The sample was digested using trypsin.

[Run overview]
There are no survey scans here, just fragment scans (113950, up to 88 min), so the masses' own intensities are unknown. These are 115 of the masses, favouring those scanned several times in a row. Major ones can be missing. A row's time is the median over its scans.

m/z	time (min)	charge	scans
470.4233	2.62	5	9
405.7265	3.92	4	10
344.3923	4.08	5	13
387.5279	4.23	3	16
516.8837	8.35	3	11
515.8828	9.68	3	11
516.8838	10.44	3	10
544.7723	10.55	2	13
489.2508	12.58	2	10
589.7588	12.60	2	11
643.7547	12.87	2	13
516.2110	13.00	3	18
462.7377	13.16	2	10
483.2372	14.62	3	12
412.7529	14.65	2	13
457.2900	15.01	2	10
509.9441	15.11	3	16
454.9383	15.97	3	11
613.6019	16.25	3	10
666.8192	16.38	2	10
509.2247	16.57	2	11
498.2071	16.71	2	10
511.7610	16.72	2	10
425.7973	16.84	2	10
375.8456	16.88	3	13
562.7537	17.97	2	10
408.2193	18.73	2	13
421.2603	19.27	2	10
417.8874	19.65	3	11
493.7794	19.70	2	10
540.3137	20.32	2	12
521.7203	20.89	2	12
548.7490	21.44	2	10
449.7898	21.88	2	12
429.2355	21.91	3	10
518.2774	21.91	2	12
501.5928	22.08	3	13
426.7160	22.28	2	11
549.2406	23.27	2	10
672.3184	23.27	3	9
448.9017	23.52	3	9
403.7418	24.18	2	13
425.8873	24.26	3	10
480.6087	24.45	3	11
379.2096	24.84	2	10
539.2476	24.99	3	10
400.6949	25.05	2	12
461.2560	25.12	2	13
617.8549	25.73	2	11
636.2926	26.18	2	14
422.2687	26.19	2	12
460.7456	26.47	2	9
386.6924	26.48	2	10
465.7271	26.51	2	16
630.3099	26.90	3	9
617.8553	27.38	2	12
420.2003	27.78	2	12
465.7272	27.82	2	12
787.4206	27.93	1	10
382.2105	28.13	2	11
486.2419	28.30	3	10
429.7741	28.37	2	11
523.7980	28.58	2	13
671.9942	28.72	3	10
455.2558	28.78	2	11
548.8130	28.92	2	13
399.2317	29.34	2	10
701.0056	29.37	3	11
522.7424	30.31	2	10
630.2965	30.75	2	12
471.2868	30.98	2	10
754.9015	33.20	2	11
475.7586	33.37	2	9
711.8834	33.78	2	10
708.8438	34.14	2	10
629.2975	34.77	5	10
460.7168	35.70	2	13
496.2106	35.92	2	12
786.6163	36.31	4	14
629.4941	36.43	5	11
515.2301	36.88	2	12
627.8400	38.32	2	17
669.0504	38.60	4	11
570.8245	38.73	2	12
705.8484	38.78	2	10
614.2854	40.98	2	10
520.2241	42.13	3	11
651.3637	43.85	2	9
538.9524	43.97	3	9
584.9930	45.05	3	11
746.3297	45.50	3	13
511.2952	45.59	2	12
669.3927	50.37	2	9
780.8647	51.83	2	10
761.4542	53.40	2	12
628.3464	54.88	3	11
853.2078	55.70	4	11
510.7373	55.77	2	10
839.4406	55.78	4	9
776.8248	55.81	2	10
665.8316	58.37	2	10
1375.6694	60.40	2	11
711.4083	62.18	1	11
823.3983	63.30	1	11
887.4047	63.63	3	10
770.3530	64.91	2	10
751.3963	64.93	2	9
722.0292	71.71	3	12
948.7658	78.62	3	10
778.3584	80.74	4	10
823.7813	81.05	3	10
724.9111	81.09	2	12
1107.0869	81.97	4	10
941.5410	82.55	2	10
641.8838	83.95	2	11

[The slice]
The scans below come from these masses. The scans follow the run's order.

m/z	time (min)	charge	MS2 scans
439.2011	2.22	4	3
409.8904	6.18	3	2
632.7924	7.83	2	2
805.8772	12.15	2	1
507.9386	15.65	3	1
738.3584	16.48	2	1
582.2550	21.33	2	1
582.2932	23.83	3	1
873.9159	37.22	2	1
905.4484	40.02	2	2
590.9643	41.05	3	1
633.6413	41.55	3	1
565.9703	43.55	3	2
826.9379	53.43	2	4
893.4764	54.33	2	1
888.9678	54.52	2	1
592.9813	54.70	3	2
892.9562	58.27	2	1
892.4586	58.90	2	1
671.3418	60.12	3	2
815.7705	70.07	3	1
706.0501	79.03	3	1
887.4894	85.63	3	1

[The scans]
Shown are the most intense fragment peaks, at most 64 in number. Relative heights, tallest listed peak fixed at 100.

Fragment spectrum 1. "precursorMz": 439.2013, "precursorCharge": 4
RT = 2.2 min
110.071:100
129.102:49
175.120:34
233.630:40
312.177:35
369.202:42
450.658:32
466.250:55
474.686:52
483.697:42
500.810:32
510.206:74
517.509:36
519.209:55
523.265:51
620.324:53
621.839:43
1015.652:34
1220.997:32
Peak assignments:
y1: 175.120
y2: 312.177
y3: 369.202
y4: 466.250
y4^2+: 233.630
y5: 523.265
y6: 620.324
b8^2+: 483.697
b9^2+: 519.209
b8-18^2+: 474.686
b9-18^2+: 510.206
immonium H: 110.071
Sequences that fit:
#1 SHEEMHNTAPPGPGHR (confident)

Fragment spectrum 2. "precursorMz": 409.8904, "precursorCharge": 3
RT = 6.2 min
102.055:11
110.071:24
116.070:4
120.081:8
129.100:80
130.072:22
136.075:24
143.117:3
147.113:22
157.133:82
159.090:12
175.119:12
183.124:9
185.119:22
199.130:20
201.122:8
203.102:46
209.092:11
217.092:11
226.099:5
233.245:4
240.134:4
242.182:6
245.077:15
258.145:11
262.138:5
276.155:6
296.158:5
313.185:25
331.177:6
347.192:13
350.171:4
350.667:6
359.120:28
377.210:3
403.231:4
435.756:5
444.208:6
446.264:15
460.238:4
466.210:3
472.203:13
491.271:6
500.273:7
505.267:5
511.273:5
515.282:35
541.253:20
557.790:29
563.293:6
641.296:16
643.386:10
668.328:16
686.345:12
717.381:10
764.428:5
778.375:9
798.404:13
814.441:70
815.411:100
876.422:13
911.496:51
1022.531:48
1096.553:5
Peak assignments:
y1: 147.113
y3: 347.192
y5: 515.282
y5^2+: 258.145
y8: 798.404
y2-17: 201.122
immonium E: 102.055
Sequences that fit:
#1 KTSIADPAPEAK (doubtful)

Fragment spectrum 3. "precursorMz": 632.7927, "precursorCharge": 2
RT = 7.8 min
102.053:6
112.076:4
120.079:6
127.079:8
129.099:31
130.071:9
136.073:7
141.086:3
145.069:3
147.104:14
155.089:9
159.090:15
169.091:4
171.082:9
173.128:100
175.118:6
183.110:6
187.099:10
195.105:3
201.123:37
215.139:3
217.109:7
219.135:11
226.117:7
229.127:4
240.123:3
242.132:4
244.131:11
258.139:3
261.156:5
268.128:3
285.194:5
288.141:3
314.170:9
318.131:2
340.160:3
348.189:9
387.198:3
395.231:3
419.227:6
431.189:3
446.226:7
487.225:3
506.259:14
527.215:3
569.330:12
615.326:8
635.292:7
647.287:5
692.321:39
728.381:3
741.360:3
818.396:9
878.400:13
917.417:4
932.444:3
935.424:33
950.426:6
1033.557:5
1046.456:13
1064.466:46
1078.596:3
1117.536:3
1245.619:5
Peak assignments:
y2: 261.156
y3: 348.189
y4: 419.227
y5: 506.259
y7: 692.321
y8: 878.400
y9: 935.424
y10: 1064.466
b2: 201.123
y2-17: 244.131
y8-17^2+: 431.189
y10-18: 1046.456
b2-18: 183.110
a2: 173.128
immonium W: 159.090
Sequences that fit:
#1 TVEGWGESASNK (confident)

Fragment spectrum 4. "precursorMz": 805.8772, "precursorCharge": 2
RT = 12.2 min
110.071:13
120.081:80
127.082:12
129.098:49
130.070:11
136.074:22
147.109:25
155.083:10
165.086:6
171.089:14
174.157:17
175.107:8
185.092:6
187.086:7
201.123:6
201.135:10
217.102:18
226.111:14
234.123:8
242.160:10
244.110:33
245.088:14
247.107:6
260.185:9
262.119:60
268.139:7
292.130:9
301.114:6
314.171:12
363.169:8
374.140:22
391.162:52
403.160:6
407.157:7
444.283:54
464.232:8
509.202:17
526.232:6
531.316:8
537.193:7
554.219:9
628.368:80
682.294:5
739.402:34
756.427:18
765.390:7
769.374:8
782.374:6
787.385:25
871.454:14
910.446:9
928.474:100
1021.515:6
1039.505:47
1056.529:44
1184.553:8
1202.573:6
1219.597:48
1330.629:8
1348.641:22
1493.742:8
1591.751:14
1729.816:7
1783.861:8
Peak assignments:
y4: 444.283
y5: 531.316
y6: 628.368
y7: 756.427
y8: 871.454
y9: 928.474
y10: 1056.529
y11: 1219.597
y12: 1348.641
b2: 262.119
b3: 391.162
y7-17: 739.402
y10-17: 1039.505
y11-17: 1202.573
y12-18: 1330.629
b2-18: 244.110
a2: 234.123
a3: 363.169
int PS: 185.092
int SI: 201.123
int YQ: 292.130
int QGD: 301.114
int NEY: 407.157
immonium F: 120.081
immonium Y: 136.074
Sequences that fit:
#1 FNEYQGDQPSPSIK selected as M+1 (confident)

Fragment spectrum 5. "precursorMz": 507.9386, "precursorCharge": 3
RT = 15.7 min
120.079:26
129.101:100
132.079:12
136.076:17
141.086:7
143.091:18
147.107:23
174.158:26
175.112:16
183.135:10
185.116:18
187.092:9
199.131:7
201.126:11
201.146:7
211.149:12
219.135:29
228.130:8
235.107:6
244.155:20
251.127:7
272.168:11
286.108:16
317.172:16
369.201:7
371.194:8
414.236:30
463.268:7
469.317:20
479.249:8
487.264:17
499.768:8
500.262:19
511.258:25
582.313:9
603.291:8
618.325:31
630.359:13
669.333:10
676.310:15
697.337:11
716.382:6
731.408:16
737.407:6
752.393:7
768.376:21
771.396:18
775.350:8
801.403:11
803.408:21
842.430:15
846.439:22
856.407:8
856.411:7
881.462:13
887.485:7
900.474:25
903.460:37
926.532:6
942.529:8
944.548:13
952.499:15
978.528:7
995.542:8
Peak assignments:
y3: 369.201
y5: 582.313
y6: 697.337
y7: 768.376
y8: 881.462
y9: 952.499
Sequences that fit:
#1 NQLNVALADNVHGR selected as M+1 (fairly confident)

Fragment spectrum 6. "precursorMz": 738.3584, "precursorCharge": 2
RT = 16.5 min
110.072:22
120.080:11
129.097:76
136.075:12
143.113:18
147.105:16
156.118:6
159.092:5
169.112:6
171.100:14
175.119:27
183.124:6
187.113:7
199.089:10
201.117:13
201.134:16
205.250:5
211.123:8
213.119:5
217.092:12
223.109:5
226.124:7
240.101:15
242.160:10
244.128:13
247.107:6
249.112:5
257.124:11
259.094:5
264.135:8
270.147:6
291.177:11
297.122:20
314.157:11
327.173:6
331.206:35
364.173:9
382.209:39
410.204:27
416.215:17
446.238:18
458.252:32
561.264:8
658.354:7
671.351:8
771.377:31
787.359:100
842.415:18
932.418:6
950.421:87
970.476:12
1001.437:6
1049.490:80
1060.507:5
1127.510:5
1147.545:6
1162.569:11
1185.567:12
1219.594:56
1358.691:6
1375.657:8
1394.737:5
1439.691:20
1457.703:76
Peak assignments:
y1: 175.119
y3: 331.206
y4: 446.238
y5: 561.264
y7: 787.359
y8: 950.421
y9: 1049.490
y10: 1162.569
y11: 1219.594
b2: 257.124
y8-18: 932.418
b2-17: 240.101
b3-17: 297.122
b4-17: 410.204
b6-18: 671.351
immonium Y: 136.075
Sequences that fit:
#1 QQGIVYPEDDGVR (confident)

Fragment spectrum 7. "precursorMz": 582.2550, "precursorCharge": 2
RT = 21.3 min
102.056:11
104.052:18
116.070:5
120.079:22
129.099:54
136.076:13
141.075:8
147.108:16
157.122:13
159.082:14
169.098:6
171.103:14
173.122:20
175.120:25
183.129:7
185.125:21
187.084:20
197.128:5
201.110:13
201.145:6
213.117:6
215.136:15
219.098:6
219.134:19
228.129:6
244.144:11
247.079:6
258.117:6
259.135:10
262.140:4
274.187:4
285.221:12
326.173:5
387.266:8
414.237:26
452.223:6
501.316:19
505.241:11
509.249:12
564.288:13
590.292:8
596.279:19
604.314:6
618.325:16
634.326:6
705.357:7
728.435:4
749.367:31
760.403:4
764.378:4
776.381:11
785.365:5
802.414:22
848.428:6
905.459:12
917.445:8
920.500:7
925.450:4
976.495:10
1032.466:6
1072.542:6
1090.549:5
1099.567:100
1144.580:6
Peak assignments:
y2: 262.140
y4: 505.241
y5: 604.314
y6: 705.357
y7: 802.414
y8: 917.445
y9: 1032.466
b2: 247.079
immonium M: 104.052
Sequences that fit:
#1 MDDPTVGWDK (fairly confident)

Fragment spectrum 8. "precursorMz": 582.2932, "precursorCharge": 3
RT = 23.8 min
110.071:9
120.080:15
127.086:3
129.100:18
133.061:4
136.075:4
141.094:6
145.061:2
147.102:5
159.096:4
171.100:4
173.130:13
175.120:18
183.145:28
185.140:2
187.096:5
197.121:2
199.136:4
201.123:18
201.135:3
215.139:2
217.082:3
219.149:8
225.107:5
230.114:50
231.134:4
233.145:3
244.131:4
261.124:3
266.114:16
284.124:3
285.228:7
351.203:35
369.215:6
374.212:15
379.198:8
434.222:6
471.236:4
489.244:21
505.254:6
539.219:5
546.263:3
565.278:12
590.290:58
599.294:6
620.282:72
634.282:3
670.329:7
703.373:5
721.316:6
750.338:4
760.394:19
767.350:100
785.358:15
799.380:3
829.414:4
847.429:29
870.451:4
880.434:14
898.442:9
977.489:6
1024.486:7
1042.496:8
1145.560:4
Peak assignments:
y1: 175.120
y3: 374.212
y4: 489.244
y5: 590.290
y6: 703.373
y7: 760.394
y8: 847.429
b4: 471.236
b5: 599.294
b6: 670.329
b7: 785.358
b8: 898.442
b10: 1042.496
y8-18: 829.414
y11-17^2+: 565.278
b7-18: 767.350
b8-18: 880.434
b10-18: 1024.486
a2: 219.149
a8: 870.451
int SG: 145.061
int LS-28: 173.130
int LS: 201.123
int IT: 215.139
int TD: 217.082
immonium H: 110.071
immonium F: 120.080
Sequences that fit:
#1 VFSHQADLSGITDQAR (confident)
Likely also present: EGPIFGEQMR (2+, m/z 582.28): b3 284.124, y3 434.222, y5 620.282, y8 977.489

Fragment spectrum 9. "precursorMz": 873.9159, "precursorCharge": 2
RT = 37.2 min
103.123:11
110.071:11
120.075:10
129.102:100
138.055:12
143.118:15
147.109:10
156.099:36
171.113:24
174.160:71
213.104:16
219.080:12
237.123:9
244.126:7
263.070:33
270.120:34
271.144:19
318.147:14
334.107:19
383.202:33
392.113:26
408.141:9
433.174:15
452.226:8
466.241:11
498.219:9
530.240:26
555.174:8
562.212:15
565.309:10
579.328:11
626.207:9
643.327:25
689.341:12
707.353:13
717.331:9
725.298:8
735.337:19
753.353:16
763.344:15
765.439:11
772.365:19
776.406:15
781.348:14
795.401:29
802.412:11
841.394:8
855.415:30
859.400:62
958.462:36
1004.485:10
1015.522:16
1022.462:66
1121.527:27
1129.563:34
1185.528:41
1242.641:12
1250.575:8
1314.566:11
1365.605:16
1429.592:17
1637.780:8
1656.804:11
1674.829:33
Peak assignments:
y3: 452.226
y4: 565.309
y8: 1015.522
y9: 1129.563
y10: 1242.641
y13-18^2+: 772.365
Sequences that fit:
#1 NAGDM[Oxidation]INSYSILYNR (leaning)

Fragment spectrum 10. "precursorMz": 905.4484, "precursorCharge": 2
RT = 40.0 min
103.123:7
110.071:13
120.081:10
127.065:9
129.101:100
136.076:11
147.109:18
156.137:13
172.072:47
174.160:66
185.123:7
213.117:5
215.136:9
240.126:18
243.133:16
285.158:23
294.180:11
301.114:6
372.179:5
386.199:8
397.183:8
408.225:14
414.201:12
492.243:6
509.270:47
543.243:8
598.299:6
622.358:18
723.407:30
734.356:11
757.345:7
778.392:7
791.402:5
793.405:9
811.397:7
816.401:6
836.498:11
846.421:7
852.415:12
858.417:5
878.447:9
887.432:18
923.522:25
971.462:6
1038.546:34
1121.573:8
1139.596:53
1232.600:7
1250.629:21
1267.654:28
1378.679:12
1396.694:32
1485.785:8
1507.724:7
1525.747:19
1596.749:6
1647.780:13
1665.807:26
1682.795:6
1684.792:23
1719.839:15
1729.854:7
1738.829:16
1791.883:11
Peak assignments:
y2: 294.180
y3: 408.225
y4: 509.270
y5: 622.358
y6: 723.407
y7: 836.498
y8: 923.522
y9: 1038.546
y10: 1139.596
y11: 1267.654
y12: 1396.694
y13: 1525.747
b2: 172.072
b3: 285.158
b4: 414.201
b5: 543.243
y1-18: 129.101
y4-17: 492.243
y10-18: 1121.573
y11-17: 1250.629
y12-18: 1378.679
y13-18: 1507.724
y14-17^2+: 811.397
int IE: 243.133
int IEE: 372.179
immonium F: 120.081
Sequences that fit:
#1 GNIEEQTDSLTITNFK (confident)

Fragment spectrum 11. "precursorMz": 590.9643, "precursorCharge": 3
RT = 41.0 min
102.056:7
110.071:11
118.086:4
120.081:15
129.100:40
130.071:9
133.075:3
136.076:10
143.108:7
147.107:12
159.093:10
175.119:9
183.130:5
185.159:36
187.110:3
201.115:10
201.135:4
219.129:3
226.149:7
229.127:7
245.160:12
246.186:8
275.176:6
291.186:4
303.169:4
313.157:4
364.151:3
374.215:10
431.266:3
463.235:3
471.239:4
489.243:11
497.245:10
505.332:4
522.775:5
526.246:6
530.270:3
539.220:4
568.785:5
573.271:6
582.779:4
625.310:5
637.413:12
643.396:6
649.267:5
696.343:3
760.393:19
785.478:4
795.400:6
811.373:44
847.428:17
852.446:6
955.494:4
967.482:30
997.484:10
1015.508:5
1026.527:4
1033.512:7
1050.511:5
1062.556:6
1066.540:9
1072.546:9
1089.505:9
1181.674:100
Compared with scan 8, this peptide measures about 26.01 Da heavier. The peaks in common include scan 8's y1, y3, y4, y7 and y8. Shifted by that mass: scan 8's b4 to 497.245, b5 to 625.310, b6 to 696.343, b7 to 811.373.
Peak assignments:
y1: 175.119
y3: 374.215
y4: 489.243
y7: 760.393
y8: 847.428
b4: 497.245
b5: 625.310
b5^2+: 313.157
b6: 696.343
b7: 811.373
y2-17: 229.127
y4-18: 471.239
y5-17: 573.271
b10-18: 1050.511
b10-17^2+: 526.246
b11-17^2+: 582.779
a2: 245.160
immonium H: 110.071
immonium F: 120.081
Sequences that fit:
#1 [Delta:H(2)C(2)]-VFSHQADLSGITDQAR (fairly confident)

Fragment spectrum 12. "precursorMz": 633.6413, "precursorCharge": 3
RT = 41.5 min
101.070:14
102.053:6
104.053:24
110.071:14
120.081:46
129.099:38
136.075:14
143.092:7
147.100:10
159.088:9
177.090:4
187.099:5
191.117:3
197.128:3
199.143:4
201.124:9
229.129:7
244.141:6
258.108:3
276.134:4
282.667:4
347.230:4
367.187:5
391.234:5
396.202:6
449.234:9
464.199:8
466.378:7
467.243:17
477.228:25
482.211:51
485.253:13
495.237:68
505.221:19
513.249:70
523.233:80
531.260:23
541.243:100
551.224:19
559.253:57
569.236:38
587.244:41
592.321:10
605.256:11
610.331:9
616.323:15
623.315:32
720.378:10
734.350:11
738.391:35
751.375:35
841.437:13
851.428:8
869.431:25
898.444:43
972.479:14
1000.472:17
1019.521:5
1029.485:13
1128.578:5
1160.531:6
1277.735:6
Peak assignments:
y5: 623.315
y6: 751.375
y7: 898.444
y8: 1029.485
y9: 1160.531
b2: 258.108
b5: 610.331
b6: 738.391
b7: 869.431
b8: 1000.472
y6-17: 734.350
y6-18^2+: 367.187
b3-18: 396.202
b5-18: 592.321
b6-18: 720.378
b7-18: 851.428
a1: 102.053
a7: 841.437
a8: 972.479
immonium Q: 101.070
immonium M: 104.053
immonium F: 120.081
Sequences that fit:
#1 EQRPVQMMFQEATFR selected as M+1 (confident)

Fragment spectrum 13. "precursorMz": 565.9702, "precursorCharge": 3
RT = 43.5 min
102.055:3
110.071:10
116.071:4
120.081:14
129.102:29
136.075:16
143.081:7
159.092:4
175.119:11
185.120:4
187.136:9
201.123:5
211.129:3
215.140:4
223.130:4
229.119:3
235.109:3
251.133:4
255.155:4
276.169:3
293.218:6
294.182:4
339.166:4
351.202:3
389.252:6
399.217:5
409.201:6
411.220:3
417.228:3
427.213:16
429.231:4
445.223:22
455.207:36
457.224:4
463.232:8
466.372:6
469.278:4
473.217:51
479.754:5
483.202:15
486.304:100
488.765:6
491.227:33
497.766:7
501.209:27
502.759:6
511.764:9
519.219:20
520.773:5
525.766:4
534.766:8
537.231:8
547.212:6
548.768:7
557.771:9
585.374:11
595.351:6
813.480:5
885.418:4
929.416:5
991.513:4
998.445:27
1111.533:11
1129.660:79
Peak assignments:
y1: 175.119
y3: 389.252
y4: 486.304
y5: 585.374
y7: 813.480
b2: 276.169
b8: 998.445
b9: 1111.533
y4-17: 469.278
immonium E: 102.055
immonium F: 120.081
immonium Y: 136.075
Sequences that fit:
#1 FKVEESYDLVPTLR (confident)

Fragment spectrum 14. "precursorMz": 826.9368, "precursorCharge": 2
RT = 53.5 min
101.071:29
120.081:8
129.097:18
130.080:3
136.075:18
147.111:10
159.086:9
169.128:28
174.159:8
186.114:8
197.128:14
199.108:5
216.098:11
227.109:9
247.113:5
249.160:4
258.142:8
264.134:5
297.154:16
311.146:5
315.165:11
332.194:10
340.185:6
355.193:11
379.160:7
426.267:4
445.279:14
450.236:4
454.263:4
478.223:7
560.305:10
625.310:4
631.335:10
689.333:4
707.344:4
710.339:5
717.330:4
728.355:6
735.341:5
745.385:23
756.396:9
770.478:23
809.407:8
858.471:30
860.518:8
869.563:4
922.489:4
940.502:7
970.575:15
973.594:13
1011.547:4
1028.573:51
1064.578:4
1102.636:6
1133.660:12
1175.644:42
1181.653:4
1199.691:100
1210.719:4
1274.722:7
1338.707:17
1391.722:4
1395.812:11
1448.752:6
Peak assignments:
y1: 147.111
y3: 332.194
y4: 445.279
y5: 560.305
y6: 631.335
y7: 745.385
y8: 858.471
y10: 1028.573
y11: 1175.644
y12: 1338.707
b3: 315.165
b4: 478.223
y2-17: 258.142
y7-17: 728.355
y10-17: 1011.547
y13-18: 1448.752
b3-18: 297.154
a4: 450.236
int SQY: 379.160
immonium Q: 101.071
immonium F: 120.081
immonium Y: 136.075
Sequences that fit:
#1 VSQYFGLLNADLGQK (confident)
Likely also present: TGVPVPELTEGTVLIK (2+, m/z 826.98): y9 973.594, y10 1102.636, y11 1199.691, y13 1395.812

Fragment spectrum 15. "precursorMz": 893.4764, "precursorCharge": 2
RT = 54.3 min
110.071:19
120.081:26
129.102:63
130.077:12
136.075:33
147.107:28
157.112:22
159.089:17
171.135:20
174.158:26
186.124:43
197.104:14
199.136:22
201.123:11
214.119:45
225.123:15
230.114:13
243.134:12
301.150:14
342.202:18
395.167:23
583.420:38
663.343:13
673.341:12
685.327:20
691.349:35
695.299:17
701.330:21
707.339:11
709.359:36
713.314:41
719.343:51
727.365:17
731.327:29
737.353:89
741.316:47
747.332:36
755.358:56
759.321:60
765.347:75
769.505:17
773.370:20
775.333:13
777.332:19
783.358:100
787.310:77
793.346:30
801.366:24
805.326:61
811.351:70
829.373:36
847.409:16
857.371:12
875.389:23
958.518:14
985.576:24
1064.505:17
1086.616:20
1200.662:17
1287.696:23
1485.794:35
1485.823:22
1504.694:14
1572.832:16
Peak assignments:
y5: 583.420
y6: 769.505
y8: 985.576
y9: 1086.616
y10: 1200.662
y11: 1287.696
y13: 1485.794
y14: 1572.832
b2: 214.119
b3: 301.150
b8: 801.366
y1-18: 129.102
b8-18: 783.358
a2: 186.124
immonium W: 159.089
Sequences that fit:
#1 NVSPTSNTSEWPLLLK (confident)

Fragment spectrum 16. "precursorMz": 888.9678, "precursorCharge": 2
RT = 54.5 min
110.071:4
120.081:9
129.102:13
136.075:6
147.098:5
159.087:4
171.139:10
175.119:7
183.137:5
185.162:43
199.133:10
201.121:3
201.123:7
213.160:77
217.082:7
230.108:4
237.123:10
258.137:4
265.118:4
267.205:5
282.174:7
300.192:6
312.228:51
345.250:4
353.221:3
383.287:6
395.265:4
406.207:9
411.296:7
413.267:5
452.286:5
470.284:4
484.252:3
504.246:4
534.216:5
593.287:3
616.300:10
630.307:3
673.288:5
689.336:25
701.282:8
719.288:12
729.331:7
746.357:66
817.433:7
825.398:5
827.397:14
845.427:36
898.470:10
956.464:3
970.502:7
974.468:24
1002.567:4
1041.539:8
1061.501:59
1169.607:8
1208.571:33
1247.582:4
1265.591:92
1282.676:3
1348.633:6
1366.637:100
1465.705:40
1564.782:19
Peak assignments:
y1: 175.119
y4: 406.207
y6: 689.336
y7: 746.357
y8: 845.427
y9: 974.468
y10: 1061.501
y11: 1208.571
y12: 1265.591
y13: 1366.637
y14: 1465.705
y15: 1564.782
b2: 213.160
b3: 312.228
b4: 411.296
y7-17: 729.331
y9-18: 956.464
y12-18: 1247.582
y13-18: 1348.633
a2: 185.162
int VT: 201.123
int SE: 217.082
int VVT: 300.192
immonium F: 120.081
Sequences that fit:
#1 VIVVTGFSEVGPWGSSR (confident)

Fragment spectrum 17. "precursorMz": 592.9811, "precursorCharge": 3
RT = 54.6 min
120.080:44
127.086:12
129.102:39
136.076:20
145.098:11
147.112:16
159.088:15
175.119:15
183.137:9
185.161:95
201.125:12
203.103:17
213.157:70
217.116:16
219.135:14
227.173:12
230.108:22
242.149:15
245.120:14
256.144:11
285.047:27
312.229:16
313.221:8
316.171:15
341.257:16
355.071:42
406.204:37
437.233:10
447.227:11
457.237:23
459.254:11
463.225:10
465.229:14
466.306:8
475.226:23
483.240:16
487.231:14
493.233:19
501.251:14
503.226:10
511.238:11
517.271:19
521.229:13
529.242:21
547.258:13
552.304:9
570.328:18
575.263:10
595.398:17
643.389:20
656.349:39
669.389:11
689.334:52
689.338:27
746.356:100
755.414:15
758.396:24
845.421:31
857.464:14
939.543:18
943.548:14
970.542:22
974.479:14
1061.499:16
Same neutral mass as scan 16, in a different charge state and at about the same time. Shared peaks include scan 16's b3, y1, y4, y6, y7, y8, y9 and y10.
Peak assignments:
y1: 175.119
y4: 406.204
y6: 689.338
y7: 746.356
y8: 845.421
y9: 974.479
y10: 1061.499
b2: 213.157
b3: 312.229
y2-17: 245.120
y5-17: 575.263
a2: 185.161
immonium F: 120.080
Sequences that fit:
#1 VIVVTGFSEVGPWGSSR (confident)

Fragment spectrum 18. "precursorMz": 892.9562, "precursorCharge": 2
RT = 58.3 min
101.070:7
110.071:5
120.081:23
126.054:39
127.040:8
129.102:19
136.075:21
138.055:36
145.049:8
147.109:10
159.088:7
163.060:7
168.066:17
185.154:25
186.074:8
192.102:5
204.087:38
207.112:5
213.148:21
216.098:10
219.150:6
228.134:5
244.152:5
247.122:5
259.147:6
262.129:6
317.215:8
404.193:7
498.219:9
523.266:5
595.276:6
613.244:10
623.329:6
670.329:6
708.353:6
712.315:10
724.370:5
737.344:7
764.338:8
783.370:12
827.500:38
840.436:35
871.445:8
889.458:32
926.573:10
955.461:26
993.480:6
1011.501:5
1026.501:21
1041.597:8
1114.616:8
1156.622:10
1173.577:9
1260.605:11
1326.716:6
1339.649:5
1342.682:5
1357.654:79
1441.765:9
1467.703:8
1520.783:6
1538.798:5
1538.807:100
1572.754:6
Peak assignments:
y5: 523.266
y6: 670.329
y8: 840.436
y9: 955.461
y10: 1026.501
y11: 1173.577
y12: 1260.605
y13: 1357.654
y15: 1572.754
y13-18: 1339.649
y14-18: 1467.703
immonium Q: 101.070
immonium F: 120.081
Sequences that fit:
#1 LVSQPSFAN[Deamidated]GLFGGFSR (confident)

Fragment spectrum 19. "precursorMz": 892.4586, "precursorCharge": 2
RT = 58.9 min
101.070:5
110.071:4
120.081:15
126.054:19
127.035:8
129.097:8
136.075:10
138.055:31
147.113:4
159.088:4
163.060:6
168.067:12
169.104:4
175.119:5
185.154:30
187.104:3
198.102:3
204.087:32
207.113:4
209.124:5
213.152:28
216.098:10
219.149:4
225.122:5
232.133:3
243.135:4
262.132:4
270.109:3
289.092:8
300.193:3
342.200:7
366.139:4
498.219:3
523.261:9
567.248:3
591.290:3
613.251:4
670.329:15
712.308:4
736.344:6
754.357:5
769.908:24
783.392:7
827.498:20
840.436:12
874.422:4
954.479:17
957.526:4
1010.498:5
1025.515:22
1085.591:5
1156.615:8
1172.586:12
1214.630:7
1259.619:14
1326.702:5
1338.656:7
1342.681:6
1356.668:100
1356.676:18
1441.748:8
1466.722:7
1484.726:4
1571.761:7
Compared with scan 18, this peptide measures about 1.00 Da lighter. Recurring here: that scan's y5, y6 and y8. Moved by the same mass: that scan's y9 to 954.479, y10 to 1025.515, y11 to 1172.586, y12 to 1259.619, y13 to 1356.668.
Peak assignments:
y1: 175.119
y5: 523.261
y6: 670.329
y8: 840.436
y9: 954.479
y10: 1025.515
y11: 1172.586
y12: 1259.619
y13: 1356.668
y14: 1484.726
y15: 1571.761
b3: 300.193
y13-18: 1338.656
y14-18: 1466.722
immonium Q: 101.070
immonium F: 120.081
Sequences that fit:
#1 LVSQPSFANGLFGGFSR (confident)

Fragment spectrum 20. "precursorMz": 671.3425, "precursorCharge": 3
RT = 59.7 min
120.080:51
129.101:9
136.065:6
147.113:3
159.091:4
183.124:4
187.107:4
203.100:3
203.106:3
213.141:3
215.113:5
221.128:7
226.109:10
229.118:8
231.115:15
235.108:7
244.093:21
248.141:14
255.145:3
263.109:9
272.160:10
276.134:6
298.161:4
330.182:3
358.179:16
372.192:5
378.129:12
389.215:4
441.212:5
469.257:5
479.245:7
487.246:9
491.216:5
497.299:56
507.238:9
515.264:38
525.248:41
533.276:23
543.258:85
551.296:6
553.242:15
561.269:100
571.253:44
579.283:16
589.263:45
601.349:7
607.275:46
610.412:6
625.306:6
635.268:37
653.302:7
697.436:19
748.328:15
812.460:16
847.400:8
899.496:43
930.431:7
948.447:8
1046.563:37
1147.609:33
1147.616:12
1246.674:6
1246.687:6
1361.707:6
Peak assignments:
y6: 697.436
y7: 812.460
y8: 899.496
y9: 1046.563
y10: 1147.609
y11: 1246.674
y12: 1361.707
b2: 276.134
b3: 389.215
y2-17: 255.145
b3-17: 372.192
b6-18: 748.328
b7-18: 847.400
b8-18: 948.447
a2: 248.141
int DFD: 378.129
int LDFD: 491.216
immonium F: 120.080
Sequences that fit:
#1 QFLDFDVTFSDSLPKPR (confident)

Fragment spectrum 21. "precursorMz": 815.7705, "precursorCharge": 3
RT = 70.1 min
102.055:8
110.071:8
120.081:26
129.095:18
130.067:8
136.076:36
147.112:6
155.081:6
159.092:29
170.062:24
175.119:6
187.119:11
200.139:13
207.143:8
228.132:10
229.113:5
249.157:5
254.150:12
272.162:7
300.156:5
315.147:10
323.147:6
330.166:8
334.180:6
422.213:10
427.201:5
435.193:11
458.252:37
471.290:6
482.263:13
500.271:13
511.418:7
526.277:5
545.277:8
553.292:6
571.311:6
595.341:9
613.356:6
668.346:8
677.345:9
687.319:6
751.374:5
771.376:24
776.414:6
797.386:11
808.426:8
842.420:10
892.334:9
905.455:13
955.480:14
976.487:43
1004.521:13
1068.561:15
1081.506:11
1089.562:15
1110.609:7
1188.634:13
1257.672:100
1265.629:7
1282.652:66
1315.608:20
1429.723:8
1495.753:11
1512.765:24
Peak assignments:
y1: 147.112
y7: 677.345
y8: 776.414
y9: 905.455
y10: 1004.521
y13: 1257.672
b3: 323.147
b4: 422.213
b9: 976.487
b10: 1089.562
b11: 1188.634
y7-18^2+: 330.166
int VPG: 254.150
int LEG: 300.156
int PGVVE: 482.263
immonium E: 102.055
immonium H: 110.071
Sequences that fit:
#1 ANHVPTVEQLVPGVVEVLEGSGSK (fairly confident)

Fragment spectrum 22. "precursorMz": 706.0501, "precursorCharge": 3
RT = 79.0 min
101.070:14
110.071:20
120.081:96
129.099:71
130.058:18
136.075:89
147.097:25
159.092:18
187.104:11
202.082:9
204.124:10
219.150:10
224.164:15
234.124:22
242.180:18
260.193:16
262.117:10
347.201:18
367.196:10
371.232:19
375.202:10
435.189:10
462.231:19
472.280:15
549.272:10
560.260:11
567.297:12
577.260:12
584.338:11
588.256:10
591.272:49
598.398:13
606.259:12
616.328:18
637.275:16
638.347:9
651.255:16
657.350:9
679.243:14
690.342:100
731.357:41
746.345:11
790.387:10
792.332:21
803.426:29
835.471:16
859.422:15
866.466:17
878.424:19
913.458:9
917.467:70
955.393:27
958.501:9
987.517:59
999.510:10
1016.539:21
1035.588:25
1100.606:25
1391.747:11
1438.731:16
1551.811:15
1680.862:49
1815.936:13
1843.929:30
Peak assignments:
y3: 347.201
y4: 462.231
y5: 591.272
y6: 690.342
y7: 803.426
y8: 917.467
y9: 1016.539
b9: 987.517
b10: 1100.606
y9-17: 999.510
Sequences that fit:
#1 IKPGM[Oxidation]TLTEIVNIVEDATR (fairly confident)

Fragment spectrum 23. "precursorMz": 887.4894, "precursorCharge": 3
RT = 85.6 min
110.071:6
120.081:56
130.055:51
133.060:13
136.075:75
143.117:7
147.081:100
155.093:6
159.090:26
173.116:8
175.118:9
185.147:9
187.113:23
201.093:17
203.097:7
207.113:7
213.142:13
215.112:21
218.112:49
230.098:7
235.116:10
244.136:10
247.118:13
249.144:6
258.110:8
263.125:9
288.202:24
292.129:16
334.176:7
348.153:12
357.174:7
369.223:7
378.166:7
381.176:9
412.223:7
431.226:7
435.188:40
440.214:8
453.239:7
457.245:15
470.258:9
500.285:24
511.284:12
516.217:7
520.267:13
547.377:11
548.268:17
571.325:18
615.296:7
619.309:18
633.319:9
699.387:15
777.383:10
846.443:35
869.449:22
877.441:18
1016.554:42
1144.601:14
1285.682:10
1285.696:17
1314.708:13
Peak assignments:
y1: 175.118
y2: 288.202
y4: 500.285
y5: 571.325
y6: 699.387
y7: 846.443
y9: 1016.554
y10: 1144.601
y12: 1314.708
b2: 292.129
b5: 633.319
int QLD: 357.174
int QLDL: 470.258
immonium F: 120.081
immonium Y: 136.075
Sequences that fit:
#1 YQLDLVATLSQLGLQGLFQAPDLR selected as M+1 (fairly confident)

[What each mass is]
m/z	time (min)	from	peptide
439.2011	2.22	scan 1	SHEEMHNTAPPGPGHR
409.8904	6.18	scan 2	KTSIADPAPEAK (only a guess)
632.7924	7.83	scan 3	TVEGWGESASNK
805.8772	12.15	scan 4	FNEYQGDQPSPSIK selected as M+1
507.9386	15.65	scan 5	NQLNVALADNVHGR selected as M+1
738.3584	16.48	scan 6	QQGIVYPEDDGVR
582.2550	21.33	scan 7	MDDPTVGWDK
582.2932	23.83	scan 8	VFSHQADLSGITDQAR
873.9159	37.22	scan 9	NAGDM[Oxidation]INSYSILYNR (uncertain)
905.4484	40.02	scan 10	GNIEEQTDSLTITNFK
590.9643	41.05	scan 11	[Delta:H(2)C(2)]-VFSHQADLSGITDQAR
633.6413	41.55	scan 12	EQRPVQMMFQEATFR selected as M+1
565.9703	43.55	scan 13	FKVEESYDLVPTLR
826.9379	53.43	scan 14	VSQYFGLLNADLGQK
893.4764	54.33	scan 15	NVSPTSNTSEWPLLLK
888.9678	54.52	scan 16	VIVVTGFSEVGPWGSSR
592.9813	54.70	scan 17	VIVVTGFSEVGPWGSSR
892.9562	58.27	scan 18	LVSQPSFAN[Deamidated]GLFGGFSR
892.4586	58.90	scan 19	LVSQPSFANGLFGGFSR
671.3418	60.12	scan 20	QFLDFDVTFSDSLPKPR
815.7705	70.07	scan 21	ANHVPTVEQLVPGVVEVLEGSGSK
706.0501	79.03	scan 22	IKPGM[Oxidation]TLTEIVNIVEDATR
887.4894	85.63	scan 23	YQLDLVATLSQLGLQGLFQAPDLR selected as M+1